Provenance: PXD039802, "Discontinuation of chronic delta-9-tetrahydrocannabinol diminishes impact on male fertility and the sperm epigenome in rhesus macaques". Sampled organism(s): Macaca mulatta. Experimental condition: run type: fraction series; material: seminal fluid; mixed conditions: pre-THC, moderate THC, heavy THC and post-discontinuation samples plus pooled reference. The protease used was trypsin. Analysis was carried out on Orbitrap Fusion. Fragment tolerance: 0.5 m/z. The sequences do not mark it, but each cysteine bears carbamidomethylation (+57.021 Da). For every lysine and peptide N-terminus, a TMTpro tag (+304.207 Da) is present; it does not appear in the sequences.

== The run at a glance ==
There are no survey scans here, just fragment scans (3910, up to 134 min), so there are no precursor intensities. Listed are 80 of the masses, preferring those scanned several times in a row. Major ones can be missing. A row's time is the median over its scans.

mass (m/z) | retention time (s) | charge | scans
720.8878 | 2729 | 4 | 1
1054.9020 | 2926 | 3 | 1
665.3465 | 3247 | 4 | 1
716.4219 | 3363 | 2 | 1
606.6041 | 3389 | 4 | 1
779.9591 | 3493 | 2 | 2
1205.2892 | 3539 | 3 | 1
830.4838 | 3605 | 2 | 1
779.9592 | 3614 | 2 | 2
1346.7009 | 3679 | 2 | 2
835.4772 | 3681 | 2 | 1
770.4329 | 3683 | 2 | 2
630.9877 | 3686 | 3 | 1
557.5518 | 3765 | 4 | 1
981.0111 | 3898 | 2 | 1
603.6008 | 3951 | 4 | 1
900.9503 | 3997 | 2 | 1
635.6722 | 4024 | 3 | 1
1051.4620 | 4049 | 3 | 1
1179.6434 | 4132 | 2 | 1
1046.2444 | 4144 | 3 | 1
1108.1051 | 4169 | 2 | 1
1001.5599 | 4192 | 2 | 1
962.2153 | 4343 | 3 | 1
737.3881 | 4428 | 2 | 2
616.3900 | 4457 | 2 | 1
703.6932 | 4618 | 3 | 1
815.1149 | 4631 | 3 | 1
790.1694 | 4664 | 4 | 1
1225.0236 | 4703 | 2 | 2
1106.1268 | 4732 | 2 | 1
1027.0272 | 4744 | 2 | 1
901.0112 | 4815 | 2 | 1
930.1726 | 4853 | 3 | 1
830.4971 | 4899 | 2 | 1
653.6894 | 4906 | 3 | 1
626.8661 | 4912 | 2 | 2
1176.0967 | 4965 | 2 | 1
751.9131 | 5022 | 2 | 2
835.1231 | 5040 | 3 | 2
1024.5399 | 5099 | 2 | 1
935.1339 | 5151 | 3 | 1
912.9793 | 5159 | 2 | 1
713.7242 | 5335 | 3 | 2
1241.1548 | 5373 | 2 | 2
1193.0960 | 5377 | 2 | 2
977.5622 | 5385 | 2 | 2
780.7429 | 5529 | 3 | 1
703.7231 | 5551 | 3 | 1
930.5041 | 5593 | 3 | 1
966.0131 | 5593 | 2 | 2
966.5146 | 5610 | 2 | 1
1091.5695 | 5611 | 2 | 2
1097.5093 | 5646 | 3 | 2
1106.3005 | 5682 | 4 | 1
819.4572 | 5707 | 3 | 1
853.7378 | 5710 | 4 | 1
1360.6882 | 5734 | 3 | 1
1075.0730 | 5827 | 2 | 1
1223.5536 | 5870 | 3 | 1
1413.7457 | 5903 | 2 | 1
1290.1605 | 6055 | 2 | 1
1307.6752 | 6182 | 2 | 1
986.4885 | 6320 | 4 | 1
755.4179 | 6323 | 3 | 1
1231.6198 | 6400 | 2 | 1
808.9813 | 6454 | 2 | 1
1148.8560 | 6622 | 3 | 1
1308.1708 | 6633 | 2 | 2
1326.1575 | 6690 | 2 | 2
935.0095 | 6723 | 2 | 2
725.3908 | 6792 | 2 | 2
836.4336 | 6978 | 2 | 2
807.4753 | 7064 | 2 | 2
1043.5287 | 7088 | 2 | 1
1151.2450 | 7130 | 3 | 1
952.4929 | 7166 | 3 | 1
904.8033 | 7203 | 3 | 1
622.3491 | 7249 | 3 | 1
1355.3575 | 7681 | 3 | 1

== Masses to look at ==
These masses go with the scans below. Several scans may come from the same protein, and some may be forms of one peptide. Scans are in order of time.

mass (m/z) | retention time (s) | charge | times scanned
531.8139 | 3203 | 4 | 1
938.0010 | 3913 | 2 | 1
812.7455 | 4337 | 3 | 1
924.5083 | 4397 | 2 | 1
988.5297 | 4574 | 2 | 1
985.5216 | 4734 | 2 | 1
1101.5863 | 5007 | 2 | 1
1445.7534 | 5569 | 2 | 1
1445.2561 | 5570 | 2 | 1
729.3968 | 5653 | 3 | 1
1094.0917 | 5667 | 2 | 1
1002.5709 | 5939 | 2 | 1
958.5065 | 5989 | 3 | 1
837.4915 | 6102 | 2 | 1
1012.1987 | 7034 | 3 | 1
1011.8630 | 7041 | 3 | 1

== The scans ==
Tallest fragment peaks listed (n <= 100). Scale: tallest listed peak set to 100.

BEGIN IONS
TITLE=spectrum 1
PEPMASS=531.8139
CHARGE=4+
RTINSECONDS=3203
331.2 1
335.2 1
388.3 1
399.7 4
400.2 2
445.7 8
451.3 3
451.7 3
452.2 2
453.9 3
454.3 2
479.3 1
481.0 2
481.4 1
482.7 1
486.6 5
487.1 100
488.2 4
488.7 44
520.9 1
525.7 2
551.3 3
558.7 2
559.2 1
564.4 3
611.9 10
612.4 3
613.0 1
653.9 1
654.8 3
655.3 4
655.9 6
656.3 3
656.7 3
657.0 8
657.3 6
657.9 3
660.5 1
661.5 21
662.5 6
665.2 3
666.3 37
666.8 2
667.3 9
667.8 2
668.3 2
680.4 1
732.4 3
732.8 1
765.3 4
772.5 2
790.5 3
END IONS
Assignments: 451.3 y1, 564.4 y2, 661.5 y3, 790.5 y4, 611.9 y5 2+, 487.1 y7 3+, 551.3 b2, 666.3 b3, 765.3 b4, 451.7 b5 2+, 732.4 b7 2+, 488.7 b7 3+, 662.5 y3 M+1
Likeliest peptide: MDDVHKEPLK [0.99]
From: ADAM metallopeptidase domain 9 (ADAM9, F6SG12)

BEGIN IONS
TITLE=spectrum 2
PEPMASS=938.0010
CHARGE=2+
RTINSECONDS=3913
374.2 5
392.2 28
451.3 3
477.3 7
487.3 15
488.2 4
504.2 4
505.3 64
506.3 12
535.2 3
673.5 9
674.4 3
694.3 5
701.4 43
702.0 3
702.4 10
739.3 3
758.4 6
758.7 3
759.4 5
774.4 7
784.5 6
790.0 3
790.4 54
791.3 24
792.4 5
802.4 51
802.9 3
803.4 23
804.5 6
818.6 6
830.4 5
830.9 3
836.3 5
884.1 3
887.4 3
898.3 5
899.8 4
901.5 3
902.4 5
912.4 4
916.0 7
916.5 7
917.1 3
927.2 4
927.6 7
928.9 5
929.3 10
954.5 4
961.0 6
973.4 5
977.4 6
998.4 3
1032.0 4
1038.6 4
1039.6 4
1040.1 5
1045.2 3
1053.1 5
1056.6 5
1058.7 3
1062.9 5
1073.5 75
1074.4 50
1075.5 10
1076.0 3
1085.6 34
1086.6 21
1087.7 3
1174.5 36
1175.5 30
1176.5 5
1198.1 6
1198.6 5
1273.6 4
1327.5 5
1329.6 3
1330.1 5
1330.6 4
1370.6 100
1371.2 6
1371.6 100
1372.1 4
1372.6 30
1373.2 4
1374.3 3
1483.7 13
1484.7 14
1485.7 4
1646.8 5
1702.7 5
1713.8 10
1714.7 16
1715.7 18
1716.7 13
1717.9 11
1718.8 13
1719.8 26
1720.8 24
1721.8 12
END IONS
Assignments: 535.2 y4, 790.4 y7, 1073.5 y10, 1174.5 y11, 1273.6 y12, 1370.6 y13, 1483.7 y14, 392.2 b1, 505.3 b2, 701.4 b4, 802.4 b5, 1085.6 b8, 902.4 y8-NH3, 487.3 b2-H2O, 784.5 b5-H2O, 477.3 a2, 673.5 a4, 774.4 a5, 929.3 precursor-H2O 2+, 488.2 b2-H2O M+1, 506.3 b2 M+1, 791.3 y7 M+1, 1074.4 y10 M+1, 1086.6 b8 M+1, 1175.5 y11 M+1, 1484.7 y14 M+1
Likeliest peptide: SLPVTPGEPASISCR [0.99]
From: IGKV2-86*01 (IGKV2-86, A0AA48P8L2)

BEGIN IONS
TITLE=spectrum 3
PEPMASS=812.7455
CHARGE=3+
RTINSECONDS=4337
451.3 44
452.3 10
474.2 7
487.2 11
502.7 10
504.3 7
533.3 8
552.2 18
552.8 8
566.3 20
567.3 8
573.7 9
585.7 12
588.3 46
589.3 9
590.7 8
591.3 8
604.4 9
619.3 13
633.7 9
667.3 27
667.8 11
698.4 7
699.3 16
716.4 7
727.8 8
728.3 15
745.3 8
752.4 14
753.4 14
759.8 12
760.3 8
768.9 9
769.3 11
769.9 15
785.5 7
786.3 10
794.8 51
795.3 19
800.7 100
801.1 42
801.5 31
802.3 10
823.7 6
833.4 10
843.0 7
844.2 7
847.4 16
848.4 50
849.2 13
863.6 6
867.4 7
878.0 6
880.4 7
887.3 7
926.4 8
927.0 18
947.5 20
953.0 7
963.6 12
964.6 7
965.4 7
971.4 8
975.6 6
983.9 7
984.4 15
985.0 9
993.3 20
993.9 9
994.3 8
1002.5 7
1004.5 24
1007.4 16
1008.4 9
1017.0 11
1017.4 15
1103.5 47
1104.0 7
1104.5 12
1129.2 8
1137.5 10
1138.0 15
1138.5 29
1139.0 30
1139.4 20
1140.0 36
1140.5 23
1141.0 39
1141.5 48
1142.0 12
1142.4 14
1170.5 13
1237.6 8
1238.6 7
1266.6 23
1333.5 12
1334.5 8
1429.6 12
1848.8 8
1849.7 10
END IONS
Assignments: 451.3 y1, 588.3 y2, 716.4 y3, 847.4 y4, 1007.4 y5, 504.3 y5 2+, 1170.5 y6, 1333.5 y7, 667.3 y7 2+, 745.3 y9 2+, 794.8 y10 2+, 1017.4 y14 2+, 533.3 b2, 604.4 b3, 848.4 b5, 947.5 b6, 474.2 b6 2+, 1004.5 b7, 502.7 b7 2+, 1103.5 b8, 552.2 b8 2+, 1266.6 b9, 633.7 b9 2+, 1429.6 b10, 1848.8 b13, 993.3 b14 2+, 698.4 y3-H2O, 699.3 y3-NH3, 984.4 b14-H2O 2+, 452.3 y1 M+1, 589.3 y2 M+1, 849.2 b5 M+1, 1008.4 y5 M+1, 1334.5 y7 M+1, 1849.7 b13 M+1
Likeliest peptide: VEAEDVGVYYCMQHK [0.99]
From: a variant or close relative of IGKV2-86*01 (IGKV2-86, A0AA48P8L2)

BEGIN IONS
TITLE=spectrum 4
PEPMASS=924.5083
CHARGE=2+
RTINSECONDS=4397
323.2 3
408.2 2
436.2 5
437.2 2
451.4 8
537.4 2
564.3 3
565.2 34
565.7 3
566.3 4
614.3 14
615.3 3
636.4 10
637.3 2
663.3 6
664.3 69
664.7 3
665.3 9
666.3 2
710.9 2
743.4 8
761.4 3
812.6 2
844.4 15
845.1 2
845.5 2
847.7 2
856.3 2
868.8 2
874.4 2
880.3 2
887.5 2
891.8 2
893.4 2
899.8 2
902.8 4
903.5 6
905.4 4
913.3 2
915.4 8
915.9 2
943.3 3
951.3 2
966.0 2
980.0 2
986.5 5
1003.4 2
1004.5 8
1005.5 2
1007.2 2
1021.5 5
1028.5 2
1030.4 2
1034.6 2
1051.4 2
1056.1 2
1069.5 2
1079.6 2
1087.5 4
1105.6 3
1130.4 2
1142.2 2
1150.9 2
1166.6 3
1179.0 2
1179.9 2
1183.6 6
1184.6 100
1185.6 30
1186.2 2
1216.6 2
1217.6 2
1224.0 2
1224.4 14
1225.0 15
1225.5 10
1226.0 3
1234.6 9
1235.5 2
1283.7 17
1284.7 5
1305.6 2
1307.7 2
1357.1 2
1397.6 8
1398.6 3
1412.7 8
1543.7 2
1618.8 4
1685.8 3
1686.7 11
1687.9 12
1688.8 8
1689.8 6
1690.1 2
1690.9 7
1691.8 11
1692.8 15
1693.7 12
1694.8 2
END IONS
Assignments: 451.4 y1, 614.3 y2, 844.4 y4, 1184.6 y8, 1283.7 y9, 1412.7 y10, 436.2 b1, 565.2 b2, 664.3 b3, 761.4 b4, 905.4 b6, 1004.5 b7, 1105.6 b8, 1234.6 b9, 1397.6 b10, 1069.5 y7-H2O, 1166.6 y8-H2O, 986.5 b7-H2O, 636.4 a3, 915.4 precursor-H2O 2+, 437.2 b1 M+1, 615.3 y2 M+1, 1005.5 b7 M+1, 1185.6 y8 M+1, 1235.5 b9 M+1, 1284.7 y9 M+1, 1398.6 b10 M+1
Likeliest peptide: MEVPGSVTEYK [0.99]
From: Mannose-6-phosphate isomerase (MPI, G7MYC5)

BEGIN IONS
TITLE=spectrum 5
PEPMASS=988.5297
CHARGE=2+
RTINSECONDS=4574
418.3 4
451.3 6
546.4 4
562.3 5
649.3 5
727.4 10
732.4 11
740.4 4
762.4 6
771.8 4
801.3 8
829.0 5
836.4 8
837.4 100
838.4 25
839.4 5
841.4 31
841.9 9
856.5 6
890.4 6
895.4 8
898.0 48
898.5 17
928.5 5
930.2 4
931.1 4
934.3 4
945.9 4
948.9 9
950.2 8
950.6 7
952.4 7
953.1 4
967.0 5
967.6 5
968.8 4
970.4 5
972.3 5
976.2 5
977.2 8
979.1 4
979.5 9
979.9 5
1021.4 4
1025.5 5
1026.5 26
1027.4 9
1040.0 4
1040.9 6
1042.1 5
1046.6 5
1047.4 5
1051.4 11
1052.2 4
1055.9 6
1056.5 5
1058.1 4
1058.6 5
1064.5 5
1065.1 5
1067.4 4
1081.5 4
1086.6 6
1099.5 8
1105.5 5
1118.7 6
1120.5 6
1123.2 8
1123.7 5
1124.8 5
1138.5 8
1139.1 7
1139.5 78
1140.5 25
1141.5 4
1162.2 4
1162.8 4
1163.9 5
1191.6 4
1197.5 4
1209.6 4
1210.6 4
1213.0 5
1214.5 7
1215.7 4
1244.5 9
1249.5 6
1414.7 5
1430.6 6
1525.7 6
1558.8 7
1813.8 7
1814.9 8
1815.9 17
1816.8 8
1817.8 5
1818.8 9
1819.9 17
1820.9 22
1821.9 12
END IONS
Assignments: 451.3 y1, 740.4 y3, 837.4 y4, 950.6 y5, 1081.5 y6, 1244.5 y7, 1430.6 y9, 1558.8 y10, 418.3 b1, 546.4 b2, 732.4 b4, 895.4 b5, 1026.5 b6, 1139.5 b7, 1525.7 b10, 562.3 y2-H2O, 1064.5 y6-NH3, 979.5 precursor-H2O 2+, 838.4 y4 M+1, 1027.4 b6 M+1, 1140.5 b7 M+1
Likeliest peptide: IQGEYMIPCEK [0.99]
From: Cathepsin D (IFITM10, A0A5F7ZK31)

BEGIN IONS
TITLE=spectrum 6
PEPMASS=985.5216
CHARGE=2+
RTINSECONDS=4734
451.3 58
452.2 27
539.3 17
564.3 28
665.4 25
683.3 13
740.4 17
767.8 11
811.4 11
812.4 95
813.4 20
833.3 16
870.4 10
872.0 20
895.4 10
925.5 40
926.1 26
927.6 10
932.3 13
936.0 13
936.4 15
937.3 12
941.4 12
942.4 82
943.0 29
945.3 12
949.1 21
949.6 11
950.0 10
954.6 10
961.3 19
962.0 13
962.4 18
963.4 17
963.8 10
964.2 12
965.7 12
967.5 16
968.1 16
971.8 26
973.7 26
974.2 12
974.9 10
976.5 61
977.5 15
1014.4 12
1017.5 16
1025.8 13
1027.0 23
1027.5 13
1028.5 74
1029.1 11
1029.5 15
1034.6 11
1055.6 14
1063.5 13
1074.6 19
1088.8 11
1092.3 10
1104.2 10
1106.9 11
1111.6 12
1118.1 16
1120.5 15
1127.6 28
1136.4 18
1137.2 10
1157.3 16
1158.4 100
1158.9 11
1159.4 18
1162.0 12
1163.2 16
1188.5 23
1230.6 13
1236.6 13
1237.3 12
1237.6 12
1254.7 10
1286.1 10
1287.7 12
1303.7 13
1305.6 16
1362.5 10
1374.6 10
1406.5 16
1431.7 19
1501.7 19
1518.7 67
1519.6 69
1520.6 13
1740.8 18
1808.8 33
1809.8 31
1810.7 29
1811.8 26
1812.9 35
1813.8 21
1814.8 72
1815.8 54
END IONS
Assignments: 451.3 y1, 564.3 y2, 665.4 y3, 812.4 y4, 927.6 y5, 1028.5 y6, 1230.6 y8, 1287.7 y9, 1374.6 y10, 1431.7 y11, 1518.7 y12, 452.2 b1, 539.3 b2, 683.3 b4, 740.4 b5, 942.4 b7, 1158.4 b9, 1305.6 b10, 1406.5 b11, 1519.6 b12, 1501.7 b12-H2O or y12-NH3, 976.5 precursor-H2O 2+, 813.4 y4 M+1, 1520.6 b12 M+1
Likeliest peptide: FSGSGSDTDFTLK [0.99]
From: IGKV2-86*01 (IGKV2-86, A0AA48P8L2)

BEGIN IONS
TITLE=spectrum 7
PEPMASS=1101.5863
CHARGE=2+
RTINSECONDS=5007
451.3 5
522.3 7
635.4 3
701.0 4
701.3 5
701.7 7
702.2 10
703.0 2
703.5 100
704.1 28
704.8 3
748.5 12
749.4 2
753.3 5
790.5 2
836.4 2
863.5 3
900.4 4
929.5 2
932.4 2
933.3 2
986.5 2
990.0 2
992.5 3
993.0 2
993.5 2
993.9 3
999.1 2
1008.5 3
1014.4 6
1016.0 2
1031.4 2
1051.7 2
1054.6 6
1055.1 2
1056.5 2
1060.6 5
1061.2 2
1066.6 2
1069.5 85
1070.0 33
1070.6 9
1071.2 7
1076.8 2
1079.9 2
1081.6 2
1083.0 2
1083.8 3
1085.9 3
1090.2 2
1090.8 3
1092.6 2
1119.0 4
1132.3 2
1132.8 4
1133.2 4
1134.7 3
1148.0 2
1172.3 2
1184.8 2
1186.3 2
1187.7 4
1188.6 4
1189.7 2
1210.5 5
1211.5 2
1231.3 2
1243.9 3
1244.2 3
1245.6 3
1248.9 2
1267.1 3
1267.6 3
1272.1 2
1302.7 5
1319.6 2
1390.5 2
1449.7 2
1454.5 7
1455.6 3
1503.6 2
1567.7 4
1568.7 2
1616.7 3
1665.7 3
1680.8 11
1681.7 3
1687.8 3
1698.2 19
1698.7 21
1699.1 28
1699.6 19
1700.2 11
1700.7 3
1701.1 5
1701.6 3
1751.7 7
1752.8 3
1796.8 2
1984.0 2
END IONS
Assignments: 451.3 y1, 522.3 y2, 635.4 y3, 748.5 y4, 863.5 y5, 992.5 y6, 1188.6 y8, 1245.6 y9, 1302.7 y10, 1449.7 y11, 1665.7 y13, 753.3 b4, 900.4 b5, 1014.4 b7, 1210.5 b9, 1454.5 b11, 1567.7 b12, 1680.8 b13, 1751.7 b14, 749.4 y4 M+1, 1189.7 y8 M+1, 1211.5 b9 M+1, 1455.6 b11 M+1, 1568.7 b12 M+1, 1681.7 b13 M+1, 1752.8 b14 M+1
Likeliest peptide: TMSEM(ox)GGPVEDLIAK [0.90]
From: Cathepsin D (IFITM10, A0A5F7ZK31)

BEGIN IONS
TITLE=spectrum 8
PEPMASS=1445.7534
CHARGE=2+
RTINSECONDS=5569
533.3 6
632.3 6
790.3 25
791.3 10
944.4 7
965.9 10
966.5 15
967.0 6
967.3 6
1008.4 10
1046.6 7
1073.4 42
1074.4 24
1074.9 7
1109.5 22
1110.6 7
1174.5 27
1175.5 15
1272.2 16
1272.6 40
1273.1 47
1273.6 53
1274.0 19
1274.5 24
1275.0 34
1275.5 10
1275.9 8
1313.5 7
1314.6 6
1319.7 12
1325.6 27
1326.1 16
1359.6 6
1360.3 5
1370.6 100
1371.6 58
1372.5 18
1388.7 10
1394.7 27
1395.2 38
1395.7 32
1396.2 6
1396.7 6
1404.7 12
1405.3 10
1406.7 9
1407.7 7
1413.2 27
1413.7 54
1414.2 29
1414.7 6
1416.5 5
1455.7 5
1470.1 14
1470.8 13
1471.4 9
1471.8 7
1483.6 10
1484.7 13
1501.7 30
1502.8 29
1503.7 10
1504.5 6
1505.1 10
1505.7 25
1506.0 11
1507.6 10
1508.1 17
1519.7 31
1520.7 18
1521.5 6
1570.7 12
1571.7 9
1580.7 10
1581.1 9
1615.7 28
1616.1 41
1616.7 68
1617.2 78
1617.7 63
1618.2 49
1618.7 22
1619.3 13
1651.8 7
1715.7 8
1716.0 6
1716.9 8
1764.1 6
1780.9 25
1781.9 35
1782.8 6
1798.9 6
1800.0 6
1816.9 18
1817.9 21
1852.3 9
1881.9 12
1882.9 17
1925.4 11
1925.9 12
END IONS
Assignments: 790.3 y7, 1073.4 y10, 1174.5 y11, 1273.6 y12, 1370.6 y13, 1483.6 y14, 1570.7 y15, 1780.9 y17, 1881.9 y18, 533.3 b2, 632.3 b3, 1008.4 b6, 1109.5 b7, 1319.7 b9, 1406.7 b10, 1519.7 b11, 1616.7 b12, 1715.7 b13, 1816.9 b14, 1388.7 b10-H2O, 1501.7 b11-H2O, 1798.9 b14-H2O, 791.3 y7 M+1, 1074.4 y10 M+1, 1110.6 b7 M+1, 1175.5 y11 M+1, 1371.6 y13 M+1, 1407.7 b10 M+1, 1520.7 b11 M+1, 1571.7 y15 M+1, 1781.9 y17 M+1, 1817.9 b14 M+1
Likeliest peptide: DIVM(ox)TQTPLSLPVTPGEPASISCR isolated at M+1 [0.90]
From: IGKV2-86*01 (IGKV2-86, A0AA48P8L2)

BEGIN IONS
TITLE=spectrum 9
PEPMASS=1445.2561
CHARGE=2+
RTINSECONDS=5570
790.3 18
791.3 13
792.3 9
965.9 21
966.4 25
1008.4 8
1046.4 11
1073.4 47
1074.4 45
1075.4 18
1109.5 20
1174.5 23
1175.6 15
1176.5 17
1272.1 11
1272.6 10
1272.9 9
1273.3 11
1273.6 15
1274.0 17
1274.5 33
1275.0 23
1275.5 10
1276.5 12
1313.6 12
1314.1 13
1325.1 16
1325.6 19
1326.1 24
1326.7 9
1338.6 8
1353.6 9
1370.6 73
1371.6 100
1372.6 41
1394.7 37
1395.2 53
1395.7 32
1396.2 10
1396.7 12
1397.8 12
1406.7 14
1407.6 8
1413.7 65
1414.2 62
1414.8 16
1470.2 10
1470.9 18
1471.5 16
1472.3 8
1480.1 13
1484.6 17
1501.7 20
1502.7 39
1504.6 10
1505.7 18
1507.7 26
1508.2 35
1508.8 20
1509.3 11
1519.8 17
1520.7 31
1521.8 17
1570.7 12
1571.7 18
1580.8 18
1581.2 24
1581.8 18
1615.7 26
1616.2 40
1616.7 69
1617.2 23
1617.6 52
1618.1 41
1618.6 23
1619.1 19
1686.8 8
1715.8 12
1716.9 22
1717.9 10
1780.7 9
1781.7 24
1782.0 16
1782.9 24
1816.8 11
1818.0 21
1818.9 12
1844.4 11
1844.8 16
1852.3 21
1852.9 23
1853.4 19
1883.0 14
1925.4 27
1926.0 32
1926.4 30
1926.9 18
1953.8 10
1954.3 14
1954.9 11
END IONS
Against scan 2, this peptide measures about 1014.51 Da heavier. Shared peaks include that scan's y7, y10, y11, y12 and y13. Shifted by that mass: that scan's b1 to 1406.7 (b10 here), b2 to 1519.8 (b11 here), b4 to 1715.8 (b13 here), b5 to 1816.8 (b14 here).
Assignments: 790.3 y7, 1073.4 y10, 1174.5 y11, 1273.6 y12, 1370.6 y13, 1570.7 y15, 1780.7 y17, 1008.4 b6, 1109.5 b7, 1406.7 b10, 1519.8 b11, 1616.7 b12, 1715.8 b13, 1816.8 b14, 1501.7 b11-H2O, 1502.7 b11-NH3, 1175.6 y11 M+1, 1407.6 b10 M+1
Likeliest peptide: DIVM(ox)TQTPLSLPVTPGEPASISCR [0.90]
From: IGKV2-86*01 (IGKV2-86, A0AA48P8L2)

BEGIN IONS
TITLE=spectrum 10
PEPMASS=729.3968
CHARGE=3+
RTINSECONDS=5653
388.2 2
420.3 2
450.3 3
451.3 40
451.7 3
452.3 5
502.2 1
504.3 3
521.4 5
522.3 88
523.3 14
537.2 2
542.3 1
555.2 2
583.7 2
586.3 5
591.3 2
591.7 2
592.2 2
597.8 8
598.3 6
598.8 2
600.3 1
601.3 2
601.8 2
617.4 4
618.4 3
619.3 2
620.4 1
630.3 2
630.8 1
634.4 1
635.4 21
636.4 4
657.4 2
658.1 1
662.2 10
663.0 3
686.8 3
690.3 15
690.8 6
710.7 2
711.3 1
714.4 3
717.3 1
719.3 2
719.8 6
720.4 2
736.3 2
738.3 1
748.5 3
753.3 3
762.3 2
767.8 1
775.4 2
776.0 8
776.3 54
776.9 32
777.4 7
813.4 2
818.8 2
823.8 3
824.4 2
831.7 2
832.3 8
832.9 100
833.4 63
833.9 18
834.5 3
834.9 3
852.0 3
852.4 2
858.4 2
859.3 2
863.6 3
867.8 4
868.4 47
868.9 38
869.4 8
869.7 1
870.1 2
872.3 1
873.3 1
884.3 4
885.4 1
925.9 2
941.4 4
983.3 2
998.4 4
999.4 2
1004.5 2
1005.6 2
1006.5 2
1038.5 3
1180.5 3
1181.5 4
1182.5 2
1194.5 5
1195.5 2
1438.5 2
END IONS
Compared with scan 7, this peptide measures about 15.99 Da lighter. Shared peaks include scan 7's b4, y1, y2, y3, y4 and y5. Shifted by that mass: that scan's b5 to 884.3, b7 to 998.4, b9 to 1194.5.
Assignments: 451.3 y1, 522.3 y2, 635.4 y3, 748.5 y4, 863.6 y5, 753.3 b4, 884.3 b5, 941.4 b6, 998.4 b7, 1194.5 b9, 597.8 b9 2+, 662.2 b10 2+, 719.8 b11 2+, 776.3 b12 2+, 832.9 b13 2+, 868.4 b14 2+, 504.3 y2-H2O, 617.4 y3-H2O, 523.3 y2 M+1, 636.4 y3 M+1, 885.4 b5 M+1, 999.4 b7 M+1, 1195.5 b9 M+1
Likeliest peptide: TMSEMGGPVEDLIAK [0.99]
From: Cathepsin D (IFITM10, A0A5F7ZK31)

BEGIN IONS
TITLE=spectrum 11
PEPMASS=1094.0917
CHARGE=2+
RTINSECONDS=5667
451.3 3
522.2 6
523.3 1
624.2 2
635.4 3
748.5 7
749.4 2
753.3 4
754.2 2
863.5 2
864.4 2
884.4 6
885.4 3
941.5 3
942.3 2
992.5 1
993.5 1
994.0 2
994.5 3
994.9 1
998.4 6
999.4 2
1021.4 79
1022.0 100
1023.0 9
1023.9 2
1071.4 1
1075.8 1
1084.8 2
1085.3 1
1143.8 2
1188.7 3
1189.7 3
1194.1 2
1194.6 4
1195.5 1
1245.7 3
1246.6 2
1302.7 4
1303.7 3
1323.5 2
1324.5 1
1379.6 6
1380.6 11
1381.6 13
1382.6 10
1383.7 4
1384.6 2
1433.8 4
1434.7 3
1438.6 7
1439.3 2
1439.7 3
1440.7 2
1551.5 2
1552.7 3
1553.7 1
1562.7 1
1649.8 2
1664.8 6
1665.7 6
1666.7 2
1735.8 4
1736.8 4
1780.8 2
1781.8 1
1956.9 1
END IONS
Assignments: 451.3 y1, 522.2 y2, 635.4 y3, 748.5 y4, 863.5 y5, 1188.7 y8, 1245.7 y9, 1302.7 y10, 1433.8 y11, 624.2 b3, 753.3 b4, 884.4 b5, 941.5 b6, 998.4 b7, 1194.6 b9, 1323.5 b10, 1438.6 b11, 1551.5 b12, 1664.8 b13, 1735.8 b14, 523.3 y2 M+1, 749.4 y4 M+1, 754.2 b4 M+1, 885.4 b5 M+1, 999.4 b7 M+1, 1189.7 y8 M+1, 1195.5 b9 M+1, 1246.6 y9 M+1, 1303.7 y10 M+1, 1324.5 b10 M+1, 1434.7 y11 M+1, 1665.7 b13 M+1, 1736.8 b14 M+1
Likeliest peptide: TMSEMGGPVEDLIAK isolated at M+1 [0.99]
From: Cathepsin D (IFITM10, A0A5F7ZK31)

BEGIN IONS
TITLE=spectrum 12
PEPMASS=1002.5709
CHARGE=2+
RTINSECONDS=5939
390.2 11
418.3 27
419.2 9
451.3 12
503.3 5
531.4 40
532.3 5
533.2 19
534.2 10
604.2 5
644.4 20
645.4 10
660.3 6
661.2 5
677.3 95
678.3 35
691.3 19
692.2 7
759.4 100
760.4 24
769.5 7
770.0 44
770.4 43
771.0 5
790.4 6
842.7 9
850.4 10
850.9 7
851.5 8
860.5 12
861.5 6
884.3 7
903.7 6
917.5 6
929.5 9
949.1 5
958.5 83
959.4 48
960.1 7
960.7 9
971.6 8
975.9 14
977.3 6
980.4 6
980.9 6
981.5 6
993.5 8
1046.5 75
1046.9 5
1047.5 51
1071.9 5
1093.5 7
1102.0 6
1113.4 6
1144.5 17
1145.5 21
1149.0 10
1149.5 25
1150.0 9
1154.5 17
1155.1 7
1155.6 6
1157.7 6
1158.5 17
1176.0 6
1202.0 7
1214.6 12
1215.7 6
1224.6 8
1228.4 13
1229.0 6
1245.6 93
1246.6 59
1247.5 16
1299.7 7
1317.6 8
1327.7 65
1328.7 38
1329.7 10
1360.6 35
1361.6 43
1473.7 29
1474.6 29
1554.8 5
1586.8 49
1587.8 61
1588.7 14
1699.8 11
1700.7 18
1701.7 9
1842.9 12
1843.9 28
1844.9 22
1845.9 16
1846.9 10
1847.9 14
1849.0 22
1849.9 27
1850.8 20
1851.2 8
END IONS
Assignments: 451.3 y3, 677.3 y5, 790.4 y6, 958.5 y8, 1144.5 y10, 1245.6 y11, 1360.6 y12, 1473.7 y13, 1586.8 y14, 418.3 b1, 531.4 b2, 644.4 b3, 759.4 b4, 860.5 b5, 917.5 b6, 1046.5 b7, 1214.6 b9, 1327.7 b10, 660.3 y5-NH3, 390.2 a1, 503.3 a2, 1299.7 a10, 993.5 precursor-H2O 2+, 419.2 b1 M+1, 532.3 b2 M+1, 645.4 b3 M+1, 678.3 y5 M+1, 760.4 b4 M+1, 959.4 y8 M+1, 1215.7 b9 M+1, 1246.6 y11 M+1, 1328.7 b10 M+1, 1474.6 y13 M+1
Likeliest peptide: ILIDTGEPAIPEYIR [0.99]
From: Endoribonuclease LACTB2 (LACTB2, A0A5F7ZVN8)

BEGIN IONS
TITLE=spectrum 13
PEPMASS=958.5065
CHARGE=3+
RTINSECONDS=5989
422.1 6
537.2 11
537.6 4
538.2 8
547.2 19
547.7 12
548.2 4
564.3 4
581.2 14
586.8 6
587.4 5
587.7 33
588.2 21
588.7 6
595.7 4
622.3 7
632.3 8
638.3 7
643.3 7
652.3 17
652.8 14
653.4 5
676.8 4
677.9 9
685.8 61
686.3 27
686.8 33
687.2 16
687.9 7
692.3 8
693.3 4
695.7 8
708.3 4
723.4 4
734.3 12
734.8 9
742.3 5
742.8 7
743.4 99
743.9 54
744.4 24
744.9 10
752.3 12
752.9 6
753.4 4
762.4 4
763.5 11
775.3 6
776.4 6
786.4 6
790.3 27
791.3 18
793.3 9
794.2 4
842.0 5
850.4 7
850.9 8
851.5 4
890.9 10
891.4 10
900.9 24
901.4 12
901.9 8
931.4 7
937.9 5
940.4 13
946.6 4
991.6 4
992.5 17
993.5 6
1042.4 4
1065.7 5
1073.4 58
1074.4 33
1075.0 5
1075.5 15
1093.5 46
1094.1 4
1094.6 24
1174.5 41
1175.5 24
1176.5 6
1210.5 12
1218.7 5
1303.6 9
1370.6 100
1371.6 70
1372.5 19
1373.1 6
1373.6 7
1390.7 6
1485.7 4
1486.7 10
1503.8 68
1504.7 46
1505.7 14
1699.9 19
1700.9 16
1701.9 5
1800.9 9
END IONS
Relative to scan 9, the neutral mass is about 16.00 Da lighter. Shared peaks include scan 9's y7, y10, y11 and y13. Moved by the same mass: scan 9's b6 to 992.5, b7 to 1093.5, b10 to 1390.7, b11 to 1503.8, b13 to 1699.9.
Assignments: 422.1 y3, 622.3 y5, 790.3 y7, 1073.4 y10, 537.2 y10 2+, 1174.5 y11, 587.7 y11 2+, 1370.6 y13, 685.8 y13 2+, 742.3 y14 2+, 786.4 y15 2+, 890.9 y17 2+, 632.3 b3, 763.5 b4, 992.5 b6, 1093.5 b7, 547.2 b7 2+, 1303.6 b9, 652.3 b9 2+, 1390.7 b10, 1503.8 b11, 1699.9 b13, 850.9 b13 2+, 1800.9 b14, 900.9 b14 2+, 676.8 y13-H2O 2+, 1486.7 b11-NH3, 940.4 b15-H2O 2+, 791.3 y7 M+1, 993.5 b6 M+1, 1074.4 y10 M+1, 1175.5 y11 M+1, 1371.6 y13 M+1, 1504.7 b11 M+1, 1700.9 b13 M+1
Likeliest peptide: DIVMTQTPLSLPVTPGEPASISCR [0.99]
From: IGKV2-86*01 (IGKV2-86, A0AA48P8L2)

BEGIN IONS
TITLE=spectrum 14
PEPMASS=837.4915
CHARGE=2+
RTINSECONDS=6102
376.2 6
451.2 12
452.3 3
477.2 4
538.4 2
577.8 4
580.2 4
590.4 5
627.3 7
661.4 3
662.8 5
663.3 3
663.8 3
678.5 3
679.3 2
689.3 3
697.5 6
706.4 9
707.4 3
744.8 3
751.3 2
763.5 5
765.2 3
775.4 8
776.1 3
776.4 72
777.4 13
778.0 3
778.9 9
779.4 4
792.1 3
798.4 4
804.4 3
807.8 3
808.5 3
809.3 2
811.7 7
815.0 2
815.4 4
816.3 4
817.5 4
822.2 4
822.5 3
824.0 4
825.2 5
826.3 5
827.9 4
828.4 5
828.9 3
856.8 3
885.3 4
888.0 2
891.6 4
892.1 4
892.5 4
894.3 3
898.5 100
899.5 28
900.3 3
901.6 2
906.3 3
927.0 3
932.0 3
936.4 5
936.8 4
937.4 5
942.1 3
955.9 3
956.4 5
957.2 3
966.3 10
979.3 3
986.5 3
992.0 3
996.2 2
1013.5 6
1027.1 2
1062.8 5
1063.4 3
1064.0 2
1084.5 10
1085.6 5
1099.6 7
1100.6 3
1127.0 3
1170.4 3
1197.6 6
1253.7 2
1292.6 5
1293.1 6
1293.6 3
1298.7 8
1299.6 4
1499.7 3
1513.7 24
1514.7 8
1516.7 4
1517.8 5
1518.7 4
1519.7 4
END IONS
Assignments: 898.5 y8, 1013.5 y9, 1084.5 y10, 1197.6 y11, 1298.7 y12, 376.2 b1, 477.2 b2, 590.4 b3, 661.4 b4, 776.4 b5, 986.5 b7, 1099.6 b8, 1499.7 b12, 777.4 b5 M+1, 899.5 y8 M+1, 1085.6 y10 M+1, 1100.6 b8 M+1, 1299.6 y12 M+1
Likeliest peptide: ATIADPILSALER [0.99]
From: Chromosome 20 C16orf89 homolog (C20H16orf89, A0A5F7Z7T4)

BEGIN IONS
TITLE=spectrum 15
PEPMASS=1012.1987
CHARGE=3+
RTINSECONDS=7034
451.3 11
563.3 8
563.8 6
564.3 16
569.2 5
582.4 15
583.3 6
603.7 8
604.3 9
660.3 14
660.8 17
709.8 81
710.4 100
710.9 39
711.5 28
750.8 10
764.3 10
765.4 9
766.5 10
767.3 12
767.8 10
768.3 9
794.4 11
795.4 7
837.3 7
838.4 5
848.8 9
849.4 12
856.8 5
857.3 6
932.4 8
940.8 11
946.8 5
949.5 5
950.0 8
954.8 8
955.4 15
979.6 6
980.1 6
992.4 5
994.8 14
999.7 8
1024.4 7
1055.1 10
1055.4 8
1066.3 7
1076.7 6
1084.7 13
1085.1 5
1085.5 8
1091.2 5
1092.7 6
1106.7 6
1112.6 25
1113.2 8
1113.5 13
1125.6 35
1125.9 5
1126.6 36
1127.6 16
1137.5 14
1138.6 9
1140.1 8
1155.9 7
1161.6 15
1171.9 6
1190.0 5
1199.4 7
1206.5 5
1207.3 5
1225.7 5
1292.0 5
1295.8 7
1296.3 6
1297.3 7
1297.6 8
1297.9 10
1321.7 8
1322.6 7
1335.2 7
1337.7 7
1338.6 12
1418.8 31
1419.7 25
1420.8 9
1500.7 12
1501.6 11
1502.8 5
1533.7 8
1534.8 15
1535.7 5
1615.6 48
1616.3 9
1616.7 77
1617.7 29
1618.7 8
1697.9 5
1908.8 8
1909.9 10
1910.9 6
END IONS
Assignments: 451.3 y1, 582.4 y2, 766.5 y4, 1125.6 y7, 563.3 y7 2+, 1418.8 y10, 710.4 y10 2+, 1533.7 y11, 767.3 y11 2+, 849.4 y12 2+, 764.3 b4, 1024.4 b6, 1137.5 b7, 1337.7 b9, 1500.7 b10, 750.8 b10 2+, 1615.6 b11, 1908.8 b14, 955.4 b14 2+, 1292.0 b20 2+, 564.3 y2-H2O, 1126.6 y17-H2O 2+, 1321.7 y9 or y20 2+, 583.3 y2 M+1, 1138.6 b7 M+1, 1419.7 y10 M+1, 1501.6 b10 M+1, 1909.9 b14 M+1
Likeliest peptide: SQEDPYLSIYDPPVPDFAIMK isolated at M+1 [0.99]
From: Mannose-6-phosphate isomerase (MPI, G7MYC5)

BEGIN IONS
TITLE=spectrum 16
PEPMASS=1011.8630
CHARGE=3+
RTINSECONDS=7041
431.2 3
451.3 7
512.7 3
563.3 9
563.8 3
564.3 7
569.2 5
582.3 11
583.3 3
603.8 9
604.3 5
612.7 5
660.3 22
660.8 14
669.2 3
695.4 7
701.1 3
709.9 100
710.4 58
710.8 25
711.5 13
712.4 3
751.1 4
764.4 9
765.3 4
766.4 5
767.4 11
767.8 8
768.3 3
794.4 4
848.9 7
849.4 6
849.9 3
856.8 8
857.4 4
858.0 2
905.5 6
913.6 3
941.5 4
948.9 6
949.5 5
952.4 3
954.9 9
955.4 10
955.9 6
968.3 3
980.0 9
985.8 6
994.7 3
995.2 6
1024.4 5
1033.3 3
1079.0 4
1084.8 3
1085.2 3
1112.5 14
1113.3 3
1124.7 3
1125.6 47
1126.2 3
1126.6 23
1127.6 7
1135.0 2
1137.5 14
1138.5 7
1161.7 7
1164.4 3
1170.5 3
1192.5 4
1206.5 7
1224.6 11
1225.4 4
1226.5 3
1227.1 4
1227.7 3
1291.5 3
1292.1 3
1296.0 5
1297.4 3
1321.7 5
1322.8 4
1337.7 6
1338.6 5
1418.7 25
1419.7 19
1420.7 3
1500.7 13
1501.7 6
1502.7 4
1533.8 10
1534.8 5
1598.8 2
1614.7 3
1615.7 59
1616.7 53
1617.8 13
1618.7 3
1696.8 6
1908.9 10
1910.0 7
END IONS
Assignments: 451.3 y1, 582.3 y2, 695.4 y3, 766.4 y4, 913.6 y5, 1125.6 y7, 563.3 y7 2+, 1418.7 y10, 709.9 y10 2+, 1533.8 y11, 767.4 y11 2+, 1696.8 y12, 848.9 y12 2+, 948.9 y14 2+, 764.4 b4, 1024.4 b6, 1137.5 b7, 1337.7 b9, 1500.7 b10, 1615.7 b11, 856.8 b12 2+, 1908.9 b14, 955.4 b14 2+, 1292.1 b20 2+, 1224.6 b8 or y8, 583.3 y2 M+1, 765.3 b4 M+1, 1138.5 b7 M+1, 1338.6 b9 M+1, 1419.7 y10 M+1, 1501.7 b10 M+1, 1534.8 y11 M+1, 1616.7 b11 M+1, 1910.0 b14 M+1
Likeliest peptide: SQEDPYLSIYDPPVPDFAIMK [0.99]
From: Mannose-6-phosphate isomerase (MPI, G7MYC5)

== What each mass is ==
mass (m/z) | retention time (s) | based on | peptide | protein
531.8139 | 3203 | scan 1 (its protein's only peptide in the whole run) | MDDVHKEPLK | ADAM9 (rests on one peptide)
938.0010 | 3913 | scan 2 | SLPVTPGEPASISCR | IGKV2-86
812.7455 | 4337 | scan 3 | VEAEDVGVYYCMQHK | a variant or close relative of IGKV2-86
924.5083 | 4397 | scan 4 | MEVPGSVTEYK | MPI
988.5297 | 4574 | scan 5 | IQGEYMIPCEK | IFITM10
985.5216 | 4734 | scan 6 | FSGSGSDTDFTLK | IGKV2-86
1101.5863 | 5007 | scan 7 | TMSEM(ox)GGPVEDLIAK | IFITM10
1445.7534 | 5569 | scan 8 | DIVM(ox)TQTPLSLPVTPGEPASISCR isolated at M+1 | IGKV2-86
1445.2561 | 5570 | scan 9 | DIVM(ox)TQTPLSLPVTPGEPASISCR | IGKV2-86
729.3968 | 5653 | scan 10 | TMSEMGGPVEDLIAK | IFITM10
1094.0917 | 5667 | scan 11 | TMSEMGGPVEDLIAK isolated at M+1 | IFITM10
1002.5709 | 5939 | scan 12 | ILIDTGEPAIPEYIR | LACTB2
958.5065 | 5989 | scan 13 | DIVMTQTPLSLPVTPGEPASISCR | IGKV2-86
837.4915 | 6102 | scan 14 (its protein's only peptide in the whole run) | ATIADPILSALER | C20H16orf89 (rests on one peptide)
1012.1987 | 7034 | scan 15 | SQEDPYLSIYDPPVPDFAIMK isolated at M+1 | MPI
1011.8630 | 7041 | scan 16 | SQEDPYLSIYDPPVPDFAIMK | MPI

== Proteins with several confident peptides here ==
- Scans 2, 3, 6, 8, 9 and 13: 4 peptides of IGKV2-86*01 (IGKV2-86, A0AA48P8L2) or of its close relatives.
- Scans 4, 15 and 16: 2 peptides of Mannose-6-phosphate isomerase (MPI, G7MYC5). These scans cover residues 329-360 of its 423 residues.
- Scans 5, 7, 10 and 11: 2 peptides of Cathepsin D (IFITM10, A0A5F7ZK31). These scans cover residues 35-49 and 321-331 of its 583 residues.